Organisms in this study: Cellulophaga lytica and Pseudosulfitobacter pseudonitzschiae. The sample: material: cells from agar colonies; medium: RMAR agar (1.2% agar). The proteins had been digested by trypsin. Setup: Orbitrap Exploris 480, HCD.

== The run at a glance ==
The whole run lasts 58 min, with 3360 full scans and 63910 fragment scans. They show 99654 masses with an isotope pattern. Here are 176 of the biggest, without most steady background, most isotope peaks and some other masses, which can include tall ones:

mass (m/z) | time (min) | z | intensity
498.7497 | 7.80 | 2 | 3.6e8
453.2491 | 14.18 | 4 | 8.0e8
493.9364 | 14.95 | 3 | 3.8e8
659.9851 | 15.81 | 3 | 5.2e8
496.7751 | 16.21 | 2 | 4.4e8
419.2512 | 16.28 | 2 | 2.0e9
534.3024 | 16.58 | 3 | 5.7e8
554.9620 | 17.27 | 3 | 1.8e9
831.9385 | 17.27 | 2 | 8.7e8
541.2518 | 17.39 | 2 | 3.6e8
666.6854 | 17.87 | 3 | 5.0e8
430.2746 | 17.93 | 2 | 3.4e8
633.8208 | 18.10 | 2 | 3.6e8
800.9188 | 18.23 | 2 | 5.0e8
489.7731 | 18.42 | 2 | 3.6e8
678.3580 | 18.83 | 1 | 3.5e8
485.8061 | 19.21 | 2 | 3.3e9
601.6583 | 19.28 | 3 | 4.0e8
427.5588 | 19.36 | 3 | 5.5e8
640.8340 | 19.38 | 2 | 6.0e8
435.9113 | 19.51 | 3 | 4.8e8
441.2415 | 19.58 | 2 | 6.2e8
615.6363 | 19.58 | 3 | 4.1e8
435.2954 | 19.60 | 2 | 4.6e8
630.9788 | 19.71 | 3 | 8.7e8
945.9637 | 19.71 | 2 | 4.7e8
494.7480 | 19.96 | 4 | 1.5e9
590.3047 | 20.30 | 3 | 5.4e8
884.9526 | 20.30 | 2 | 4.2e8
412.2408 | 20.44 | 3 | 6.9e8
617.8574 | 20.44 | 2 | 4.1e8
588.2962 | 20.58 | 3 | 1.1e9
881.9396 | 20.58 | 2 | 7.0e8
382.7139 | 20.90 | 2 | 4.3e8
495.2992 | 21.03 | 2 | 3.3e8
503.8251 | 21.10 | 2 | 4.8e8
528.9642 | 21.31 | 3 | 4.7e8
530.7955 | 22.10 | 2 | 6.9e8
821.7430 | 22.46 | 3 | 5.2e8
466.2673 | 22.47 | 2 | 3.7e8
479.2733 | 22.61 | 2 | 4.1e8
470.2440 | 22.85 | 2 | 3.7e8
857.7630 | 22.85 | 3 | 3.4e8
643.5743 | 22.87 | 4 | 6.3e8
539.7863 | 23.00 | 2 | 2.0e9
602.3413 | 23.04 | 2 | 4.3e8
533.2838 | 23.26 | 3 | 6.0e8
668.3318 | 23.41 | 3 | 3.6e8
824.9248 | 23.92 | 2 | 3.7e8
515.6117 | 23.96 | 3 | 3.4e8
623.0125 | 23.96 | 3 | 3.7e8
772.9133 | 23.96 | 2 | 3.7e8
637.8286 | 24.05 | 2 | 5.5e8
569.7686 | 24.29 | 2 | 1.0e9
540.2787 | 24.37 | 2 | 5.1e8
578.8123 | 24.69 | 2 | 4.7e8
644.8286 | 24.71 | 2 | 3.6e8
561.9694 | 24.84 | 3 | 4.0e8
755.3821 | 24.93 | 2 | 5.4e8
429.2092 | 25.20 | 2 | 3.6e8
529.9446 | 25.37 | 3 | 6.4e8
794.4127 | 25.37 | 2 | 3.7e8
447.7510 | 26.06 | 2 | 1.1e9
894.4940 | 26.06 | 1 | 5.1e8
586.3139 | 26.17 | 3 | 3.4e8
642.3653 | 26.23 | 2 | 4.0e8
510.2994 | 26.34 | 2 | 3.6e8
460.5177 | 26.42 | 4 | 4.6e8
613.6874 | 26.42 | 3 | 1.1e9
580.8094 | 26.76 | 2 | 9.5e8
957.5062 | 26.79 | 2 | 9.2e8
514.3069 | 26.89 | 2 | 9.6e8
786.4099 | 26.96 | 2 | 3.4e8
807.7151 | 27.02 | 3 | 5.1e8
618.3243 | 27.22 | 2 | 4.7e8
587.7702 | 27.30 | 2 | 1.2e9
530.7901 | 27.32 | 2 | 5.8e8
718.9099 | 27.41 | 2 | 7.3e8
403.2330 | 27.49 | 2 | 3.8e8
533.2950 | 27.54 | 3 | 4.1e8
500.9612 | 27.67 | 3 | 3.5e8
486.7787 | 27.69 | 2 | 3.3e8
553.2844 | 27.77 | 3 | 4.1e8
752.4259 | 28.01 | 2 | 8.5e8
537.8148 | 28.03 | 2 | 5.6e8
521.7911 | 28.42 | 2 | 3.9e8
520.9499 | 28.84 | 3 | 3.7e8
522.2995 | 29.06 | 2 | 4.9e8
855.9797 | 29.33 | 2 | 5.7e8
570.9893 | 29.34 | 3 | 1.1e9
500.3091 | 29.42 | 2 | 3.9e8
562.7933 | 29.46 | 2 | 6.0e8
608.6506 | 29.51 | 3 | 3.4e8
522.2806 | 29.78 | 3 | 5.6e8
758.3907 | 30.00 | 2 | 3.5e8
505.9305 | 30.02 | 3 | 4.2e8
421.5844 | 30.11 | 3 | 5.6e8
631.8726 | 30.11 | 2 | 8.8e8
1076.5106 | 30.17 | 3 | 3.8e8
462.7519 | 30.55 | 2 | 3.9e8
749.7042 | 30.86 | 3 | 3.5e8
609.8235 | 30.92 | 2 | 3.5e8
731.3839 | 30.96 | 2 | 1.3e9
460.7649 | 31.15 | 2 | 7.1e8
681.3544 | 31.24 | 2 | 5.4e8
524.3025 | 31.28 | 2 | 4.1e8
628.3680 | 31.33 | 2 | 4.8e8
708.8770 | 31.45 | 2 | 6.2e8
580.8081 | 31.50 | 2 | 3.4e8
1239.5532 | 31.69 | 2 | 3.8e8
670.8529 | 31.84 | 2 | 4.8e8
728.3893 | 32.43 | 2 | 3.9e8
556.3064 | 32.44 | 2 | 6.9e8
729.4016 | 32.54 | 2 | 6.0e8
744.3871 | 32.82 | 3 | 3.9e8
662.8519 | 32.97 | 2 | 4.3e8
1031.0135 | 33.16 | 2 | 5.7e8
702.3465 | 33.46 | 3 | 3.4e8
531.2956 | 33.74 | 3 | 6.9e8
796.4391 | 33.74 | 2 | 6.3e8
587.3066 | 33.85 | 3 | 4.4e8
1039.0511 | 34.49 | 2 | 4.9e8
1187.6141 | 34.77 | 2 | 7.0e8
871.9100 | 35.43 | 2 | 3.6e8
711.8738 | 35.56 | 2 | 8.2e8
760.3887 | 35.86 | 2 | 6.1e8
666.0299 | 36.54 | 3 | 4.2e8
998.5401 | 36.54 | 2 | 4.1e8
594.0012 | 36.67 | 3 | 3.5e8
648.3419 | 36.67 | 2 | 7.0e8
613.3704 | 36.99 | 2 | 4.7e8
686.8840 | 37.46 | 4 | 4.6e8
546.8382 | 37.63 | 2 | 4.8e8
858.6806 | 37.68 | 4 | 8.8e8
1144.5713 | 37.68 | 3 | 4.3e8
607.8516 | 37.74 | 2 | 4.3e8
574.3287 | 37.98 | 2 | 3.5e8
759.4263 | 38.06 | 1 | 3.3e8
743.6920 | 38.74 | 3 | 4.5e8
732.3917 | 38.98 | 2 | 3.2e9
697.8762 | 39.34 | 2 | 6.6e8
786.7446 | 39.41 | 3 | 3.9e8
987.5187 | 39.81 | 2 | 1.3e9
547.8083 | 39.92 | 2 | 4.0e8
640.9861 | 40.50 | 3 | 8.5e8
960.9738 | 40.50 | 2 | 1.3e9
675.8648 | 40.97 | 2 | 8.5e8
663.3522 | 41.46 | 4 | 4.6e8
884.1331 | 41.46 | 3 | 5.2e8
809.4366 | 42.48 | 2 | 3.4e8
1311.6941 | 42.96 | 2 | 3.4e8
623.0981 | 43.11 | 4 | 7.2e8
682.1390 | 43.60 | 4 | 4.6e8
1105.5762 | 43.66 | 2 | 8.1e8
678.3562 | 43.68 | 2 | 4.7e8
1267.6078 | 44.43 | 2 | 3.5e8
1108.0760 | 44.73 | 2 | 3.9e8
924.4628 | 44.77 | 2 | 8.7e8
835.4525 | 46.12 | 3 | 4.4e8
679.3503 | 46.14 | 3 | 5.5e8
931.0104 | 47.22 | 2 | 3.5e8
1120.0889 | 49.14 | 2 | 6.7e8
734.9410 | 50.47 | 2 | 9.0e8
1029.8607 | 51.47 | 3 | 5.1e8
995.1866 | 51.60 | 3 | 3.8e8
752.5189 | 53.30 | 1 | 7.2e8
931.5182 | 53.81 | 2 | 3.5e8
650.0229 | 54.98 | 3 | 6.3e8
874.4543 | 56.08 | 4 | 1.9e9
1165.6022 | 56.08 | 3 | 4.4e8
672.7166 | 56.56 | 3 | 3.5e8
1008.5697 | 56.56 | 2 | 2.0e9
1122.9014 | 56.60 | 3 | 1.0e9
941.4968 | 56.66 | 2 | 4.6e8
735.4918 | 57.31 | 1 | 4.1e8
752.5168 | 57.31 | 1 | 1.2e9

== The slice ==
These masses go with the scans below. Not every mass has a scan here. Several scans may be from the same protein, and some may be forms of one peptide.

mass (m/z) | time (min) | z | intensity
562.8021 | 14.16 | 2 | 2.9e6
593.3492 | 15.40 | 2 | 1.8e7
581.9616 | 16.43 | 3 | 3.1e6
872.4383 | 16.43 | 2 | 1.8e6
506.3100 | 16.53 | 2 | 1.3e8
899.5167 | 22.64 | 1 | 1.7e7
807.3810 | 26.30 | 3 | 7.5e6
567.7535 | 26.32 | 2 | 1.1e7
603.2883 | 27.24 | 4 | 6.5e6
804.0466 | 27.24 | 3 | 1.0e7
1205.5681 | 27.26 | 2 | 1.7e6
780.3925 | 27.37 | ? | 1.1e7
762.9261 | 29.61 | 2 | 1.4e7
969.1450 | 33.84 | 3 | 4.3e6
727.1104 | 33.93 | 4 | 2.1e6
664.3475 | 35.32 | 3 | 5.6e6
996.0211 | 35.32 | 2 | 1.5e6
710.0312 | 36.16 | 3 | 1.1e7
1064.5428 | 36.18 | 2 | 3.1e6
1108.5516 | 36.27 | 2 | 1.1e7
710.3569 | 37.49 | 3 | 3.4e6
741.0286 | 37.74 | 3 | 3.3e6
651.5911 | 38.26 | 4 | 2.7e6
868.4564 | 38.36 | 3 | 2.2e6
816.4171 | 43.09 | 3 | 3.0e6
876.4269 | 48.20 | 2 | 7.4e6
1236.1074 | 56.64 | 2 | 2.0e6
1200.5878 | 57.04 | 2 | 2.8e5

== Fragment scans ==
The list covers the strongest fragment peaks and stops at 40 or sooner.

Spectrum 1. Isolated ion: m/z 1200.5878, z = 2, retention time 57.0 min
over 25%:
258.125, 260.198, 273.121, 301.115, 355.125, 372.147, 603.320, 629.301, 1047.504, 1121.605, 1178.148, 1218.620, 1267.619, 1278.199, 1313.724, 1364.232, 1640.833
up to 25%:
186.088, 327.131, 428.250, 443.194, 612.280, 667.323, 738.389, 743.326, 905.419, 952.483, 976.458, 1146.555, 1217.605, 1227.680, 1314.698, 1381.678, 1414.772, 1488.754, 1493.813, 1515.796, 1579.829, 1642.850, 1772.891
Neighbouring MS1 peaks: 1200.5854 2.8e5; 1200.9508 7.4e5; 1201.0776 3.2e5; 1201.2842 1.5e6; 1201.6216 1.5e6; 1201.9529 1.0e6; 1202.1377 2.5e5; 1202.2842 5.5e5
Annotated peaks: 1640.833 is y14, 258.125 is b2, 629.301 is b6, 1267.619 is y11, 260.198 is y2, 273.121 is internal-SNA, 612.280 is b6-17, 952.483 is y8, 743.326 is b7-17, 738.389 is y6
Peptide: AWVSNAMPYLSEVVDDLCFIK, 90%
From: Sulfatase (Celly_0452, F0R9G5)

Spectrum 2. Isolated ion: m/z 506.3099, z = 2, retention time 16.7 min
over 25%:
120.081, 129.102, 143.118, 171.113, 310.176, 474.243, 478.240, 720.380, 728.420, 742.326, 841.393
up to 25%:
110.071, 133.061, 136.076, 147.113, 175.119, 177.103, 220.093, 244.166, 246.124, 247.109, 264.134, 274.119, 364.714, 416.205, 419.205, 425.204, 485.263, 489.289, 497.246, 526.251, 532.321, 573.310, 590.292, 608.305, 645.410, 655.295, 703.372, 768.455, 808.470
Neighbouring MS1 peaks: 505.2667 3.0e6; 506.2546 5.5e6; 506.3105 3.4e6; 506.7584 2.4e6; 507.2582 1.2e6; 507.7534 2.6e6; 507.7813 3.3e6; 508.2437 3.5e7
Annotated peaks: 143.118 is a2, 171.113 is b2, 728.420 is y6, 129.102 is y1-18, 244.166 is y2, 364.714 is y6^2, 147.113 is y1, 485.263 is internal-LPHH, 110.071 is imm. H, 768.455 is b7
Peptide: LGLPHHLPK, 99%
From: Sulfatase (Celly_0452, F0R9G5)

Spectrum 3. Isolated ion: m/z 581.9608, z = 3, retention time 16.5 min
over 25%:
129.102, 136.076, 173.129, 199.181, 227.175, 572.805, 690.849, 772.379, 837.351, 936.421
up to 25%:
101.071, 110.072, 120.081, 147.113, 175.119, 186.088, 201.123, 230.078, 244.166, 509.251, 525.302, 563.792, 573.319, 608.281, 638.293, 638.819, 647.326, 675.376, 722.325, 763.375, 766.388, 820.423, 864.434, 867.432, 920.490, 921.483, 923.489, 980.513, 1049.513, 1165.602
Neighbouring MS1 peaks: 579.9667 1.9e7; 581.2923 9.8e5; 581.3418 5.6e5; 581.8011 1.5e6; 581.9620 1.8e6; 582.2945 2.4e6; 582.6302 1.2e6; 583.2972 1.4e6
Annotated peaks: 173.129 is a2, 772.379 is y13^2, 690.849 is y12^2, 136.076 is imm. Y, 201.123 is b2, 867.432 is y7, 1165.602 is y10, 638.819 is y11-17^2, 101.071 is imm. Q, 638.293 is y5, 980.513 is y8, 647.326 is y11^2, 763.375 is y13-18^2, 186.088 is internal-QG, 766.388 is y6, 509.251 is y4, 175.119 is y1
Peptide: TVYSQGQLTKENYGR, 99%
From: Sulfatase (Celly_0452, F0R9G5)

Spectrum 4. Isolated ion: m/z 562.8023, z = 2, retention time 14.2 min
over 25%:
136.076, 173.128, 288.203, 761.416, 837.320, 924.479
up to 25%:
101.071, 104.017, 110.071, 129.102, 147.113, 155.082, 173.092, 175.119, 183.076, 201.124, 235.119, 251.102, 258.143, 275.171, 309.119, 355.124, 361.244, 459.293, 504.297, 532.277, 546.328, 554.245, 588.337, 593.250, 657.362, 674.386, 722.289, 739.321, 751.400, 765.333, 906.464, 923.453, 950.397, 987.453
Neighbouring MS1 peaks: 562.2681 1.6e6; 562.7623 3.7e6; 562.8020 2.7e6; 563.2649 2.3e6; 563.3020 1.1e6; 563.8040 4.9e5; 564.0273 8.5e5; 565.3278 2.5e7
Against scan 3, the neutral mass is about 619.27 Da lighter. The peaks in common include that scan's b2. Shifted by that mass: that scan's y6 to 147.113 (y1 here), y8 to 361.244 (y3 here), y10 to 546.328 (y5 here).
Annotated peaks: 173.128 is a2, 924.479 is y8, 761.416 is y7, 136.076 is imm. Y, 201.124 is b2, 546.328 is y5, 129.102 is y1-18, 674.386 is y6, 147.113 is y1, 101.071 is imm. Q, 251.102 is internal-YS, 906.464 is y8-18, 361.244 is y3, 657.362 is y6-17
Peptide: TVYSQGQLTK, 99%
From: Sulfatase (Celly_0452, F0R9G5)
Looks chimeric with: EAGDYEALQK, 2+, precursor 562.27. Ions: 275.171 is y2, 459.293 is y4, 588.337 is y5, 751.400 is y6, 923.453 is y8

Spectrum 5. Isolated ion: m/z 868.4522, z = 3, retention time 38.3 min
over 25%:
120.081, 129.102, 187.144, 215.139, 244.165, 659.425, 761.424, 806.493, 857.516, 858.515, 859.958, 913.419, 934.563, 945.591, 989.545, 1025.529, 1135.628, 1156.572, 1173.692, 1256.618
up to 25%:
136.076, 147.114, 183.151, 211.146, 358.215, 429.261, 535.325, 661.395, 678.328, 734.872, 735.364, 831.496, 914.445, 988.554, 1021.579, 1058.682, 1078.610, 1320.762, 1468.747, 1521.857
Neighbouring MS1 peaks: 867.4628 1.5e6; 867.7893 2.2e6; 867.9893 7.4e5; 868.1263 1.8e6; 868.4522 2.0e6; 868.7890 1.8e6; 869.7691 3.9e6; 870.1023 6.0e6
Annotated peaks: 120.081 is imm. F, 1135.628 is b10, 659.425 is b5, 129.102 is y1-18, 1156.572 is y9, 806.493 is b6, 244.165 is y2, 1025.529 is y8, 934.563 is b7, 1021.579 is b8, 147.114 is y1, 1078.610 is b9, 136.076 is imm. Y, 734.872 is y12^2, 535.325 is y4
Peptide: RIIYLFQSGGPSQMDLFDYKPK, 99%
From: Sulfatase (Celly_0452, F0R9G5)

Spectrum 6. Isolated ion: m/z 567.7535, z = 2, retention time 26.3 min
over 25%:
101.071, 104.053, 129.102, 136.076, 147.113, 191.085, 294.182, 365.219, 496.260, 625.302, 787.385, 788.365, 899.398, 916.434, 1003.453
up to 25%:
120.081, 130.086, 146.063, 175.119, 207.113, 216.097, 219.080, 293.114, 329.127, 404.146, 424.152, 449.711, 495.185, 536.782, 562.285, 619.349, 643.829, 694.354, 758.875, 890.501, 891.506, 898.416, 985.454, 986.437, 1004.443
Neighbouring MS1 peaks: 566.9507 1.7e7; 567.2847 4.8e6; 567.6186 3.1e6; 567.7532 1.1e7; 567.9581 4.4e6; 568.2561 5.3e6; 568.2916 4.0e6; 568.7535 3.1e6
Annotated peaks: 788.365 is y6, 104.053 is imm. M, 1003.453 is y8, 136.076 is imm. Y, 129.102 is y1-18, 625.302 is y5, 101.071 is imm. Q, 191.085 is a2, 496.260 is y4, 294.182 is y2, 147.113 is y1, 365.219 is y3, 899.398 is y7-17, 449.711 is y7-18^2, 219.080 is b2, 216.097 is internal-SQ, 329.127 is b3-18, 120.081 is imm. F, 130.086 is y1-17, 986.437 is y8-17, 424.152 is internal-YEM, 898.416 is y7-18, 293.114 is internal-YE, 985.454 is y8-18
Peptide: MSQYEMAFK, 99%
From: Sulfatase (Celly_0452, F0R9G5)

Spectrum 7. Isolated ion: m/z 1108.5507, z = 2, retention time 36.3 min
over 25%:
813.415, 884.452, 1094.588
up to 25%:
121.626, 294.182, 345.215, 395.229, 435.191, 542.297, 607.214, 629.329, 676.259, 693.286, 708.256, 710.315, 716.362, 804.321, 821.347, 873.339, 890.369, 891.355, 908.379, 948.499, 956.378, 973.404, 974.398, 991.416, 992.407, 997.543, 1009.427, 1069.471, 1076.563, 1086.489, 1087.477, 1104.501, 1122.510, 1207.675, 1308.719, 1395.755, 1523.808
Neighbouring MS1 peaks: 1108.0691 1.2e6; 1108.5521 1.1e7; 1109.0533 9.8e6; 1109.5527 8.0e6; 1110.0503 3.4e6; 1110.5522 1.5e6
Annotated peaks: 1094.588 is y10, 813.415 is y7, 884.452 is y8, 1207.675 is y11, 1395.755 is y13, 1104.501 is b11-18, 1308.719 is y12, 991.416 is b10-18, 804.321 is b8-17, 1122.510 is b11, 821.347 is b8, 395.229 is y3, 992.407 is b10-17, 693.286 is b7, 891.355 is b9-17, 676.259 is b7-17, 908.379 is b9, 542.297 is y4, 1009.427 is b10, 629.329 is y5, 890.369 is b9-18, 435.191 is b4, 294.182 is y2, 716.362 is y6, 1523.808 is y14, 997.543 is y9
Peptide: LTGM(diox)SGNQSTLPIAPSSFTFK, 85% or something unlisted, 15%
From: Sulfatase (Celly_0452, F0R9G5)

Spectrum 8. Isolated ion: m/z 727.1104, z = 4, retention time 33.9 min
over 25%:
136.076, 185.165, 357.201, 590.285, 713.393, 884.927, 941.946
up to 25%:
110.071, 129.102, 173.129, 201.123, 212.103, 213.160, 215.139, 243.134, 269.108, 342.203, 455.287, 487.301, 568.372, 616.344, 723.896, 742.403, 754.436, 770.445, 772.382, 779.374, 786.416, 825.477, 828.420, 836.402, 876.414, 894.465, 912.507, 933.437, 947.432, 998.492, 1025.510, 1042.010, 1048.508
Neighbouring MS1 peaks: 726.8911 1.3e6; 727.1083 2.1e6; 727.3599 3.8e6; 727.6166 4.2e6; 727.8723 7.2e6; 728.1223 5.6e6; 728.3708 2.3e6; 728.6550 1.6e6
Annotated peaks: 884.927 is b15-18^2, 713.393 is y6, 136.076 is imm. Y, 357.201 is y6^2, 772.382 is b6, 828.420 is y7, 243.134 is internal-EI, 201.123 is internal-SL, 487.301 is y4, 173.129 is internal-SL-28, 1048.508 is y9, 215.139 is internal-EI-28, 110.071 is imm. H, 616.344 is y5, 269.108 is b2, 998.492 is b8-17
Peptide: HMLNYLKDLNSLQTDAYGDPEIQAR, 90%
From: Sulfatase (Celly_0452, F0R9G5)

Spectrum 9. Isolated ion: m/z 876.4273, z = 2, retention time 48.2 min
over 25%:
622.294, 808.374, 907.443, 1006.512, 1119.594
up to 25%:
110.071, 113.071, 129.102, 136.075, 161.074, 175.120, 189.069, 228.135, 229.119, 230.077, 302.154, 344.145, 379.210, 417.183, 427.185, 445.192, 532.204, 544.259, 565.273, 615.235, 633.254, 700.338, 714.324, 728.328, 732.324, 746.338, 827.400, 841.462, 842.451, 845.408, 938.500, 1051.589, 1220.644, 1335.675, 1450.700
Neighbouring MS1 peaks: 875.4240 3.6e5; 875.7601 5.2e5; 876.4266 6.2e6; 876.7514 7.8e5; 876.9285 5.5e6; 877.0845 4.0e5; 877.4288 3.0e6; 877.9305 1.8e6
Annotated peaks: 907.443 is y8, 808.374 is y7, 1006.512 is y9, 622.294 is y6, 1119.594 is y10, 1450.700 is y13, 1220.644 is y11, 1335.675 is y12, 189.069 is b2, 633.254 is b6, 565.273 is y5, 379.210 is y3, 827.400 is b8-18, 161.074 is a2, 746.338 is b7, 445.192 is internal-LDDT, 344.145 is internal-LDD, 728.328 is b7-18, 845.408 is b8, 417.183 is b4, 302.154 is b3, 532.204 is b5, 175.120 is y1, 229.119 is internal-LD
Peptide: GMLDDTLVVWGGEFGR, 99%
From: Sulfatase (Celly_0452, F0R9G5)

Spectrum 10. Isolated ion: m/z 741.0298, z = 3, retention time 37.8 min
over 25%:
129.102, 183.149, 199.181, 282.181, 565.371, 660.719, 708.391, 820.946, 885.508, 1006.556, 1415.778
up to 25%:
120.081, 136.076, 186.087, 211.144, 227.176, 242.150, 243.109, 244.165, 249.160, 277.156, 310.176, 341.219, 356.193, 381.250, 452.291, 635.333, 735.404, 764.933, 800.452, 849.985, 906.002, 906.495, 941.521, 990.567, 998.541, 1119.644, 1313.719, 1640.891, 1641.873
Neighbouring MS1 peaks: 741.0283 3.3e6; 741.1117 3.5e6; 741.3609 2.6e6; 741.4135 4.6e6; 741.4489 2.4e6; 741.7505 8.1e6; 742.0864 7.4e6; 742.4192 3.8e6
Annotated peaks: 129.102 is y1-18, 249.160 is a2, 136.076 is imm. Y, 120.081 is imm. F, 277.156 is b2, 244.165 is y2
Peptide: YLFQSGGPSQMDLFDYKPK, 45% or something unlisted, 55%
From: Sulfatase (Celly_0452, F0R9G5), if the peptide is right

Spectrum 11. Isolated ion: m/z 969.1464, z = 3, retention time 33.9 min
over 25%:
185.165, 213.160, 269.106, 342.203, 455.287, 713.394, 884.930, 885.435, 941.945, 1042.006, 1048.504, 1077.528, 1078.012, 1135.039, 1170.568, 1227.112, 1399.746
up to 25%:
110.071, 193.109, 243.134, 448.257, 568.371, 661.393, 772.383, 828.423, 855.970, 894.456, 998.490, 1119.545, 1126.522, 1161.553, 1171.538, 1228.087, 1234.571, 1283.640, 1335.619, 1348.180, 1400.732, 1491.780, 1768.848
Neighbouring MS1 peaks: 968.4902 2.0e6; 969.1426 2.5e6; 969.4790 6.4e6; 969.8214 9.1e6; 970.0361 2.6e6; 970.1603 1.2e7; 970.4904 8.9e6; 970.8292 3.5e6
The same neutral mass as scan 8, at another charge and at about the same time. Shared peaks include that scan's b2, b6, y6, y7 and y9.
Annotated peaks: 713.394 is y6, 885.435 is y8, 884.930 is b15-18^2, 1048.504 is y9, 269.106 is b2, 772.383 is b6, 1335.619 is y12, 1119.545 is y10, 110.071 is imm. H, 1234.571 is y11, 828.423 is y7
Peptide: HMLNYLKDLNSLQTDAYGDPEIQAR, 90%
From: Sulfatase (Celly_0452, F0R9G5)

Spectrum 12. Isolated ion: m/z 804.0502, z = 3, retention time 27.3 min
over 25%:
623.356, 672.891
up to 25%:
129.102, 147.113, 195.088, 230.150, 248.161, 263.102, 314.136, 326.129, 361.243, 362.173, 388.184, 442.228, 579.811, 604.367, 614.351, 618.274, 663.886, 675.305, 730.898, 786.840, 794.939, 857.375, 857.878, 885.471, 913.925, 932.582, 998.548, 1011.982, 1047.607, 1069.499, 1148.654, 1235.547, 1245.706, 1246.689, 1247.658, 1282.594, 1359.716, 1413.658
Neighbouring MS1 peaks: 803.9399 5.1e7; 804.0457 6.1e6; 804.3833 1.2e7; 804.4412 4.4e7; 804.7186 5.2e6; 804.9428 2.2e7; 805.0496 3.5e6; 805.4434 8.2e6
Annotated peaks: 1011.982 is y17^2, 618.274 is y10^2, 388.184 is b4, 857.878 is y14^2 iso1, 1069.499 is y18^2, 913.925 is y15^2, 857.375 is y14^2, 1235.547 is y10
Peptide: SGKDPVLYLSDPENYDGNDRR, 90%
From: Sulfatase (Celly_0452, F0R9G5)
Looks chimeric with: FDVPTDKTVTAAITK, 2+, precursor 803.94. Ions: 147.113 is y1, 248.161 is y2, 263.102 is b2, 361.243 is y3, 362.173 is b3, 604.367 is y6, 675.305 is b6, 932.582 is y9, 1047.607 is y10, 1148.654 is y11, 1245.706 is y12, 1359.716 is b13

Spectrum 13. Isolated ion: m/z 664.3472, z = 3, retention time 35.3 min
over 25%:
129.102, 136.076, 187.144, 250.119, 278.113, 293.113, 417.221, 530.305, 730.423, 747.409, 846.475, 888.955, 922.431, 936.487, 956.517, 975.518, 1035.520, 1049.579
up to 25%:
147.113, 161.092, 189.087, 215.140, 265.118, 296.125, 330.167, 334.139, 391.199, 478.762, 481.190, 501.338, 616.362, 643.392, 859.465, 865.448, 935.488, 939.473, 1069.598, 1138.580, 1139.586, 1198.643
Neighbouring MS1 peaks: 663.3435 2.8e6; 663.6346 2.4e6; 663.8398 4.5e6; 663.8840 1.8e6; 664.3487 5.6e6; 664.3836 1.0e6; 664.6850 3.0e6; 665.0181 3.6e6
Annotated peaks: 530.305 is y5, 417.221 is y4, 956.517 is y9, 730.423 is y7, 1035.520 is b9, 922.431 is b8, 888.955 is y16^2, 187.144 is a2, 330.167 is b3, 215.140 is b2, 643.392 is y6, 478.762 is y9^2, 939.473 is y17^2, 859.465 is y8, 1198.643 is y11, 1069.598 is y10
Peptide: LTDMFGKELPESIIGGQR, 99%
From: Sulfatase (Celly_0452, F0R9G5)

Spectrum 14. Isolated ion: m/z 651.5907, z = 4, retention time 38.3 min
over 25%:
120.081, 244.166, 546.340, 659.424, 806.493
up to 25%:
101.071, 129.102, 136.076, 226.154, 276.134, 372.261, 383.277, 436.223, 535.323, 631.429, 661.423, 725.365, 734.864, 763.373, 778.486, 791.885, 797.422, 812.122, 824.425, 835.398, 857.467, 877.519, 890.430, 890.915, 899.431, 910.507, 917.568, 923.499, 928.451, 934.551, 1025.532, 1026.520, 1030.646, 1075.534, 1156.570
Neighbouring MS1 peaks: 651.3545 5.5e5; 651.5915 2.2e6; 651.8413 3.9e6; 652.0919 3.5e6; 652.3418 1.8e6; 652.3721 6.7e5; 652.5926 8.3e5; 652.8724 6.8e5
The same neutral mass as scan 5, at another charge and at about the same time. The peaks in common include that scan's b5, b6, b7, y2, y4, y8, y9 and y12^2.
Annotated peaks: 659.424 is b5, 120.081 is imm. F, 546.340 is b4, 806.493 is b6, 244.166 is y2, 835.398 is y15^2, 631.429 is a5, 797.422 is y6, 1025.532 is y8, 1156.570 is y9, 129.102 is y1-18, 890.915 is y16-17^2, 101.071 is imm. Q, 791.885 is y14^2, 734.864 is y12^2, 535.323 is y4, 910.507 is y7, 763.373 is y13^2, 383.277 is b3, 276.134 is internal-FQ, 136.076 is imm. Y, 372.261 is y3, 899.431 is y16^2, 890.430 is y16-18^2, 934.551 is b7, 226.154 is y2-18
Peptide: RIIYLFQSGGPSQMDLFDYKPK, 99%
From: Sulfatase (Celly_0452, F0R9G5)
Looks chimeric with: NRPIEDVVISTIEIVKK, 3+, precursor 651.72. Ions: 824.425 is b7, 917.568 is y8, 923.499 is b8, 1030.646 is y9

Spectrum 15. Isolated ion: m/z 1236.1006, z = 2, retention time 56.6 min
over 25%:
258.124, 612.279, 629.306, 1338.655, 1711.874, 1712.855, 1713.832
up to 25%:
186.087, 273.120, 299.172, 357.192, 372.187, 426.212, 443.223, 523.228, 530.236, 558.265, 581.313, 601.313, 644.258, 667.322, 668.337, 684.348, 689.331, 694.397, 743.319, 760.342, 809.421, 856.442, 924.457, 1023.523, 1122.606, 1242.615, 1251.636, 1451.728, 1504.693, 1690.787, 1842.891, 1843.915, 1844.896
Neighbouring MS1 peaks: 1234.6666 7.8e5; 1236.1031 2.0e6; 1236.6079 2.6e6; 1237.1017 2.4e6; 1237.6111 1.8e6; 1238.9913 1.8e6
Relative to scan 1, the neutral mass is about 71.03 Da heavier. Recurring here: that scan's b2 and b6. Moved by the same mass: that scan's y6 to 809.421, y8 to 1023.523, y11 to 1338.655, y14 to 1711.874.
Annotated peaks: 1711.874 is y14, 629.306 is b6, 258.124 is b2, 1338.655 is y11, 612.279 is b6-17, 1023.523 is y8, 760.342 is b7, 694.397 is y5, 1451.728 is y12, 186.087 is internal-NA, 809.421 is y6, 357.192 is b3, 273.120 is internal-SNA, 924.457 is y7, 581.313 is y4, 1122.606 is y9, 743.319 is b7-17, 856.442 is y14^2, 372.187 is internal-VSNA, 1251.636 is y10, 1842.891 is y15, 558.265 is b5, 426.212 is b4-18, 601.313 is a6
Peptide: AWVSNAMPYLSEVVDDLC[+71.0371]FIK, 90%
From: Sulfatase (Celly_0452, F0R9G5)

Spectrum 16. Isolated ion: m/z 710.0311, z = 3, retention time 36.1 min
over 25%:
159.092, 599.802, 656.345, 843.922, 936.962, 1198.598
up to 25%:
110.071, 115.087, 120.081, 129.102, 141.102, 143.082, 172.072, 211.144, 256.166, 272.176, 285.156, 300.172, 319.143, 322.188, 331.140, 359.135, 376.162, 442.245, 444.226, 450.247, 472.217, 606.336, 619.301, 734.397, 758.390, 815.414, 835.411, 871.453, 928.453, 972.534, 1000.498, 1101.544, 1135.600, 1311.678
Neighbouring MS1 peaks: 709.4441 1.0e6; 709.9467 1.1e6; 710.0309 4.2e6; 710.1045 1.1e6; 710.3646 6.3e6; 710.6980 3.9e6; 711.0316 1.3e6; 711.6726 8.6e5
Annotated peaks: 1198.598 is y10, 599.802 is y10^2, 159.092 is imm. W, 843.922 is y15^2, 936.962 is y16^2, 656.345 is y11^2, 256.166 is b3, 871.453 is y7, 606.336 is y5, 734.397 is y6, 758.390 is y13^2, 322.188 is y2, 835.411 is y15-17^2, 285.156 is internal-QGV, 815.414 is y14^2, 143.082 is b2, 172.072 is internal-GN, 300.172 is internal-LW, 272.176 is internal-LW-28, 1311.678 is y11, 928.453 is y16-17^2, 442.245 is b4, 115.087 is a2, 120.081 is imm. F, 211.144 is internal-LP, 319.143 is internal-NGF, 110.071 is imm. H, 1000.498 is y8, 1101.544 is y9, 450.247 is y3, 376.162 is internal-GNGF
Peptide: AALWGNGFLPTEHQGVQFR, 99%
From: Sulfatase (Celly_0452, F0R9G5)

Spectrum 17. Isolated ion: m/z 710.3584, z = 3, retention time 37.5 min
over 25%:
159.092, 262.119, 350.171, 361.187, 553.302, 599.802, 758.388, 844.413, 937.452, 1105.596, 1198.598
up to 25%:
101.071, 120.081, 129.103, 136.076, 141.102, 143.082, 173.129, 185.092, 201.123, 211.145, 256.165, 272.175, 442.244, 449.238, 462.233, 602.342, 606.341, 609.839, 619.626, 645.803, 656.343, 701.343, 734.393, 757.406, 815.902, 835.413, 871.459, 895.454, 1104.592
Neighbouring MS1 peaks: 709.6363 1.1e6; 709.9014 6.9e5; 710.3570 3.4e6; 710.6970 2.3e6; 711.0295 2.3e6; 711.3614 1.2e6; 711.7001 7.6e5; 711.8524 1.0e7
Against scan 16, the neutral mass is about 0.98 Da heavier. Recurring here: scan 16's b4, y5, y6, y7, y10, y10^2, y11^2 and y13^2. Shifted by that mass, divided by the ion's charge: scan 16's y14^2 to 815.902, y15^2 to 844.413, y16^2 to 937.452.
Annotated peaks: 844.413 is y15^2, 1198.598 is y10, 599.802 is y10^2, 159.092 is imm. W, 758.388 is y13^2, 937.452 is y16^2, 815.902 is y14^2, 656.343 is y11^2, 871.459 is y7, 120.081 is imm. F, 734.393 is y6, 256.165 is b3, 606.341 is y5, 442.244 is b4, 835.413 is y15-18^2, 101.071 is imm. Q, 143.082 is b2, 211.145 is internal-LP
Peptide: AALWGN(deam)GFLPTEHQGVQFR, 99%
From: Sulfatase (Celly_0452, F0R9G5)

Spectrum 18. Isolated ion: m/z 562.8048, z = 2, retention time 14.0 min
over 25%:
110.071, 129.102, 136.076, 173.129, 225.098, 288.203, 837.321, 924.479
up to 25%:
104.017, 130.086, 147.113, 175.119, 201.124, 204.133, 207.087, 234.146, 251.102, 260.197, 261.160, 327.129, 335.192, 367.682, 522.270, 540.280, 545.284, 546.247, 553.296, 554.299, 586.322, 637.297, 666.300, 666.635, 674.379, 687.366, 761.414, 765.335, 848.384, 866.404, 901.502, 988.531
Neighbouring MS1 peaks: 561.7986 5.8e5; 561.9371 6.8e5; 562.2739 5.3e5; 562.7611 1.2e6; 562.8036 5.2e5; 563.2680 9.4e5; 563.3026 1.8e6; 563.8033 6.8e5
Same precursor as scan 4 and at about the same time. Recurring here: that scan's b2, y1, y6, y7 and y8.
Annotated peaks: 173.129 is a2, 129.102 is y1-18, 924.479 is y8, 136.076 is imm. Y, 201.124 is b2, 147.113 is y1, 761.414 is y7, 130.086 is y1-17, 674.379 is y6
Peptide: TVYSQGQLTK, 90%
From: Sulfatase (Celly_0452, F0R9G5)

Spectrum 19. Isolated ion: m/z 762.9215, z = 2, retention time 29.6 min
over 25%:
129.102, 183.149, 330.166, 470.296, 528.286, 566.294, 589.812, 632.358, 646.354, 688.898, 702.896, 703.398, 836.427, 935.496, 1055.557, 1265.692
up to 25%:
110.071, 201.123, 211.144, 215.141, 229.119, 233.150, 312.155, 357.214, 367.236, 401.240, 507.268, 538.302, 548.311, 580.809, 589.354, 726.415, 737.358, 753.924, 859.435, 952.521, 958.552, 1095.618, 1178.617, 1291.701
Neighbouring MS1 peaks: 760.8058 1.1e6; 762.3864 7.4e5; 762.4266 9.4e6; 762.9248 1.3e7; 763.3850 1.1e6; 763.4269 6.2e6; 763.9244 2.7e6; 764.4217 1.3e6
Annotated peaks: 589.812 is b11^2, 935.496 is b9, 646.354 is b12^2, 836.427 is b8, 470.296 is internal-KDLL, 330.166 is b3, 566.294 is b5, 703.398 is b13^2 iso1, 702.896 is b13^2, 538.302 is a5, 357.214 is internal-KDL, 1178.617 is b11, 589.354 is y5, 958.552 is y9, 110.071 is imm. H, 229.119 is internal-DL, 1095.618 is y10, 737.358 is b7, 548.311 is y10^2, 1291.701 is b12, 233.150 is y2, 580.809 is b11-18^2, 215.141 is b2, 312.155 is b3-18, 201.123 is internal-DL-28
Peptide: LTDVHGNVVKDLLT picked at isotope +1, 90%
From: Sulfatase (Celly_0452, F0R9G5)

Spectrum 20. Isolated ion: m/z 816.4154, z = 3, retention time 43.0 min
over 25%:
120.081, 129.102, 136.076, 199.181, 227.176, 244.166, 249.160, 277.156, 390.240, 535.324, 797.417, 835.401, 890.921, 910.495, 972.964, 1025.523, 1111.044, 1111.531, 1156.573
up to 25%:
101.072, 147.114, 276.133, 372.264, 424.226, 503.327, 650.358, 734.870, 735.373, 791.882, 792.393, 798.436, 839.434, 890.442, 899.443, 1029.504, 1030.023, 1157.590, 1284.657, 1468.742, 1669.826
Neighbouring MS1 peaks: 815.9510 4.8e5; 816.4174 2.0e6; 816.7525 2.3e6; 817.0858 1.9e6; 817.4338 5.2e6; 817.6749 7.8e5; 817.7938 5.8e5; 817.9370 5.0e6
Relative to scan 14, this peptide measures about 156.11 Da lighter. Recurring here: that scan's y6, y7, y8, y9, y12^2, y14^2, y15^2 and y16^2. Moved by the same mass: scan 14's b4 to 390.240 (b3 here), b5 to 503.327 (b4 here).
Annotated peaks: 199.181 is a2, 227.176 is b2, 390.240 is b3, 244.166 is y2, 136.076 is imm. Y, 835.401 is y15^2, 972.964 is y17^2, 129.102 is y1-18, 535.324 is y4, 120.081 is imm. F, 1111.044 is y19^2, 277.156 is internal-IY, 1156.573 is y9, 890.921 is y16-17^2, 249.160 is internal-IY-28, 1025.523 is y8, 797.417 is y6, 910.495 is y7, 1029.504 is y18^2, 791.882 is y14^2, 650.358 is y5, 372.264 is y3, 276.133 is internal-FQ, 1468.742 is y12, 147.114 is y1, 899.443 is y16^2, 101.072 is imm. Q, 503.327 is b4, 735.373 is y12^2 iso1, 734.870 is y12^2, 424.226 is internal-YLF
Peptide: IIYLFQSGGPSQMDLFDYKPK, 99%
From: Sulfatase (Celly_0452, F0R9G5)

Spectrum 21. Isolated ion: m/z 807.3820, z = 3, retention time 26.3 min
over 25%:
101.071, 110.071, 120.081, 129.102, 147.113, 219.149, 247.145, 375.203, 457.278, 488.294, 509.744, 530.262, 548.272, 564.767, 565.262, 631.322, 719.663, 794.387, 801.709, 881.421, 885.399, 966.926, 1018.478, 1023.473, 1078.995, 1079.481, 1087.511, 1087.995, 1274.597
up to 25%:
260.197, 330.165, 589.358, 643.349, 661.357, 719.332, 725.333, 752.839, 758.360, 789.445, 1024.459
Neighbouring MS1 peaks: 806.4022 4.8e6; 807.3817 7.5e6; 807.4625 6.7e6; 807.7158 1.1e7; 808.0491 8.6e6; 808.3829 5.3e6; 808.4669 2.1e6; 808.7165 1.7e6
Annotated peaks: 219.149 is a2, 375.203 is b3, 881.421 is y8, 457.278 is y5, 885.399 is y15^2, 120.081 is imm. F, 966.926 is y16^2, 1087.995 is b18^2, 1079.481 is b18-17^2, 1023.473 is y17^2, 110.071 is imm. H, 101.071 is imm. Q, 247.145 is b2, 565.262 is y10-17^2, 129.102 is y1-18, 794.387 is y7, 147.113 is y1, 631.322 is y6, 488.294 is b4, 1087.511 is y18^2, 801.709 is precursor-17^3, 1018.478 is y9, 564.767 is y10-18^2, 509.744 is y9^2, 1274.597 is b10, 725.333 is y18^3, 752.839 is y13^2, 758.360 is y19^3
Peptide: FVQLYHQGWDQHSYC[+71.0371]PGGVK, 90%
From: Sulfatase (Celly_0452, F0R9G5)

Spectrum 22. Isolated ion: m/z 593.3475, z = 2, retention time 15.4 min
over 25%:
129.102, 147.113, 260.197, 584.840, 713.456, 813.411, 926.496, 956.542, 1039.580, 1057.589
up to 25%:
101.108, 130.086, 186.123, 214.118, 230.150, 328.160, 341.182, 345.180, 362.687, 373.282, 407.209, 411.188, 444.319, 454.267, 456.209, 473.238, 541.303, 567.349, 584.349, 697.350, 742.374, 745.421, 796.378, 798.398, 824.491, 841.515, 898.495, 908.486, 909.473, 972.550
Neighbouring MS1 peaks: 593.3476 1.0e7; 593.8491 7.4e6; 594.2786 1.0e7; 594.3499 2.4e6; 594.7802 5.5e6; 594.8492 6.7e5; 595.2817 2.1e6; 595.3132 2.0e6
Annotated peaks: 129.102 is y1-18, 926.496 is b9, 713.456 is y7, 147.113 is y1, 1057.589 is y10, 813.411 is b8, 956.542 is y9, 1039.580 is b10, 260.197 is y2, 130.086 is y1-17, 841.515 is y8, 824.491 is y8-17, 345.180 is b3, 454.267 is internal-PTAAL, 742.374 is b7, 407.209 is b8^2, 908.486 is b9-18, 456.209 is b4-17, 909.473 is b9-17, 444.319 is y4, 101.108 is a1, 567.349 is internal-PTAALI, 373.282 is y3, 341.182 is internal-PTAA, 473.238 is b4, 230.150 is b2, 898.495 is a9, 362.687 is b7-18^2, 796.378 is b8-17
Peptide: KTDQPTAALIK, 99%
From: Sulfatase (Celly_0452, F0R9G5)

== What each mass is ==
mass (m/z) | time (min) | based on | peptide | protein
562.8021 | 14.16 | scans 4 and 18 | TVYSQGQLTK | Sulfatase (F0R9G5)
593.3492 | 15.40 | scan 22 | KTDQPTAALIK | Sulfatase (F0R9G5)
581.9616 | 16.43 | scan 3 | TVYSQGQLTKENYGR | Sulfatase (F0R9G5)
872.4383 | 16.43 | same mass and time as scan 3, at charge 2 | TVYSQGQLTKENYGR | Sulfatase (F0R9G5)
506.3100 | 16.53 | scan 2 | LGLPHHLPK | Sulfatase (F0R9G5)
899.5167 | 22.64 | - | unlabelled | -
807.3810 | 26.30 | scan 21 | FVQLYHQGWDQHSYC[+71.0371]PGGVK | Sulfatase (F0R9G5)
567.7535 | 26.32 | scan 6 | MSQYEMAFK | Sulfatase (F0R9G5)
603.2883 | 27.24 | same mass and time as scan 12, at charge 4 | SGKDPVLYLSDPENYDGNDRR | Sulfatase (F0R9G5)
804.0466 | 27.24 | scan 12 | SGKDPVLYLSDPENYDGNDRR | Sulfatase (F0R9G5)
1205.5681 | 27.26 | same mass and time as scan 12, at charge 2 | SGKDPVLYLSDPENYDGNDRR | Sulfatase (F0R9G5)
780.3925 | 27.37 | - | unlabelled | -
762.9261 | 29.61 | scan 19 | LTDVHGNVVKDLLT picked at isotope +1 | Sulfatase (F0R9G5)
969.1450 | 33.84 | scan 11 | HMLNYLKDLNSLQTDAYGDPEIQAR | Sulfatase (F0R9G5)
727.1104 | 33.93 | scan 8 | HMLNYLKDLNSLQTDAYGDPEIQAR | Sulfatase (F0R9G5)
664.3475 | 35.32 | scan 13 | LTDMFGKELPESIIGGQR | Sulfatase (F0R9G5)
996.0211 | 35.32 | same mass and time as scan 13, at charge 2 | LTDMFGKELPESIIGGQR | Sulfatase (F0R9G5)
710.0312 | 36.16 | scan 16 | AALWGNGFLPTEHQGVQFR | Sulfatase (F0R9G5)
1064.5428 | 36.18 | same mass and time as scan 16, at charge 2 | AALWGNGFLPTEHQGVQFR | Sulfatase (F0R9G5)
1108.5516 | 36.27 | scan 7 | LTGM(diox)SGNQSTLPIAPSSFTFK | Sulfatase (F0R9G5)
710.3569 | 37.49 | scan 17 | AALWGN(deam)GFLPTEHQGVQFR | Sulfatase (F0R9G5)
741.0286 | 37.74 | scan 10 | YLFQSGGPSQMDLFDYKPK (only a guess) | Sulfatase (F0R9G5), if the peptide is right
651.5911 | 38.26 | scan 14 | RIIYLFQSGGPSQMDLFDYKPK | Sulfatase (F0R9G5)
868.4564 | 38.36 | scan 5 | RIIYLFQSGGPSQMDLFDYKPK | Sulfatase (F0R9G5)
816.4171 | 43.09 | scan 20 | IIYLFQSGGPSQMDLFDYKPK | Sulfatase (F0R9G5)
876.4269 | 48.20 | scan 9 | GMLDDTLVVWGGEFGR | Sulfatase (F0R9G5)
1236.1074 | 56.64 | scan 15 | AWVSNAMPYLSEVVDDLC[+71.0371]FIK | Sulfatase (F0R9G5)
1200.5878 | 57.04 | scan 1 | AWVSNAMPYLSEVVDDLCFIK | Sulfatase (F0R9G5)

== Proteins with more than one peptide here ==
- Scans 1, 2, 3, 4, 5, 6, 7, 8, 9, 11, 12, 13, 14, 15, 16, 17, 18, 19, 20, 21 and 22: 16 peptides of Sulfatase (Celly_0452, F0R9G5). These scans cover residues 72-80, 83-143, 150-170, 231-304, 353-372, 377-387, 393-423 and 491-504 of its 504 residues. Scan 10 may belong here too.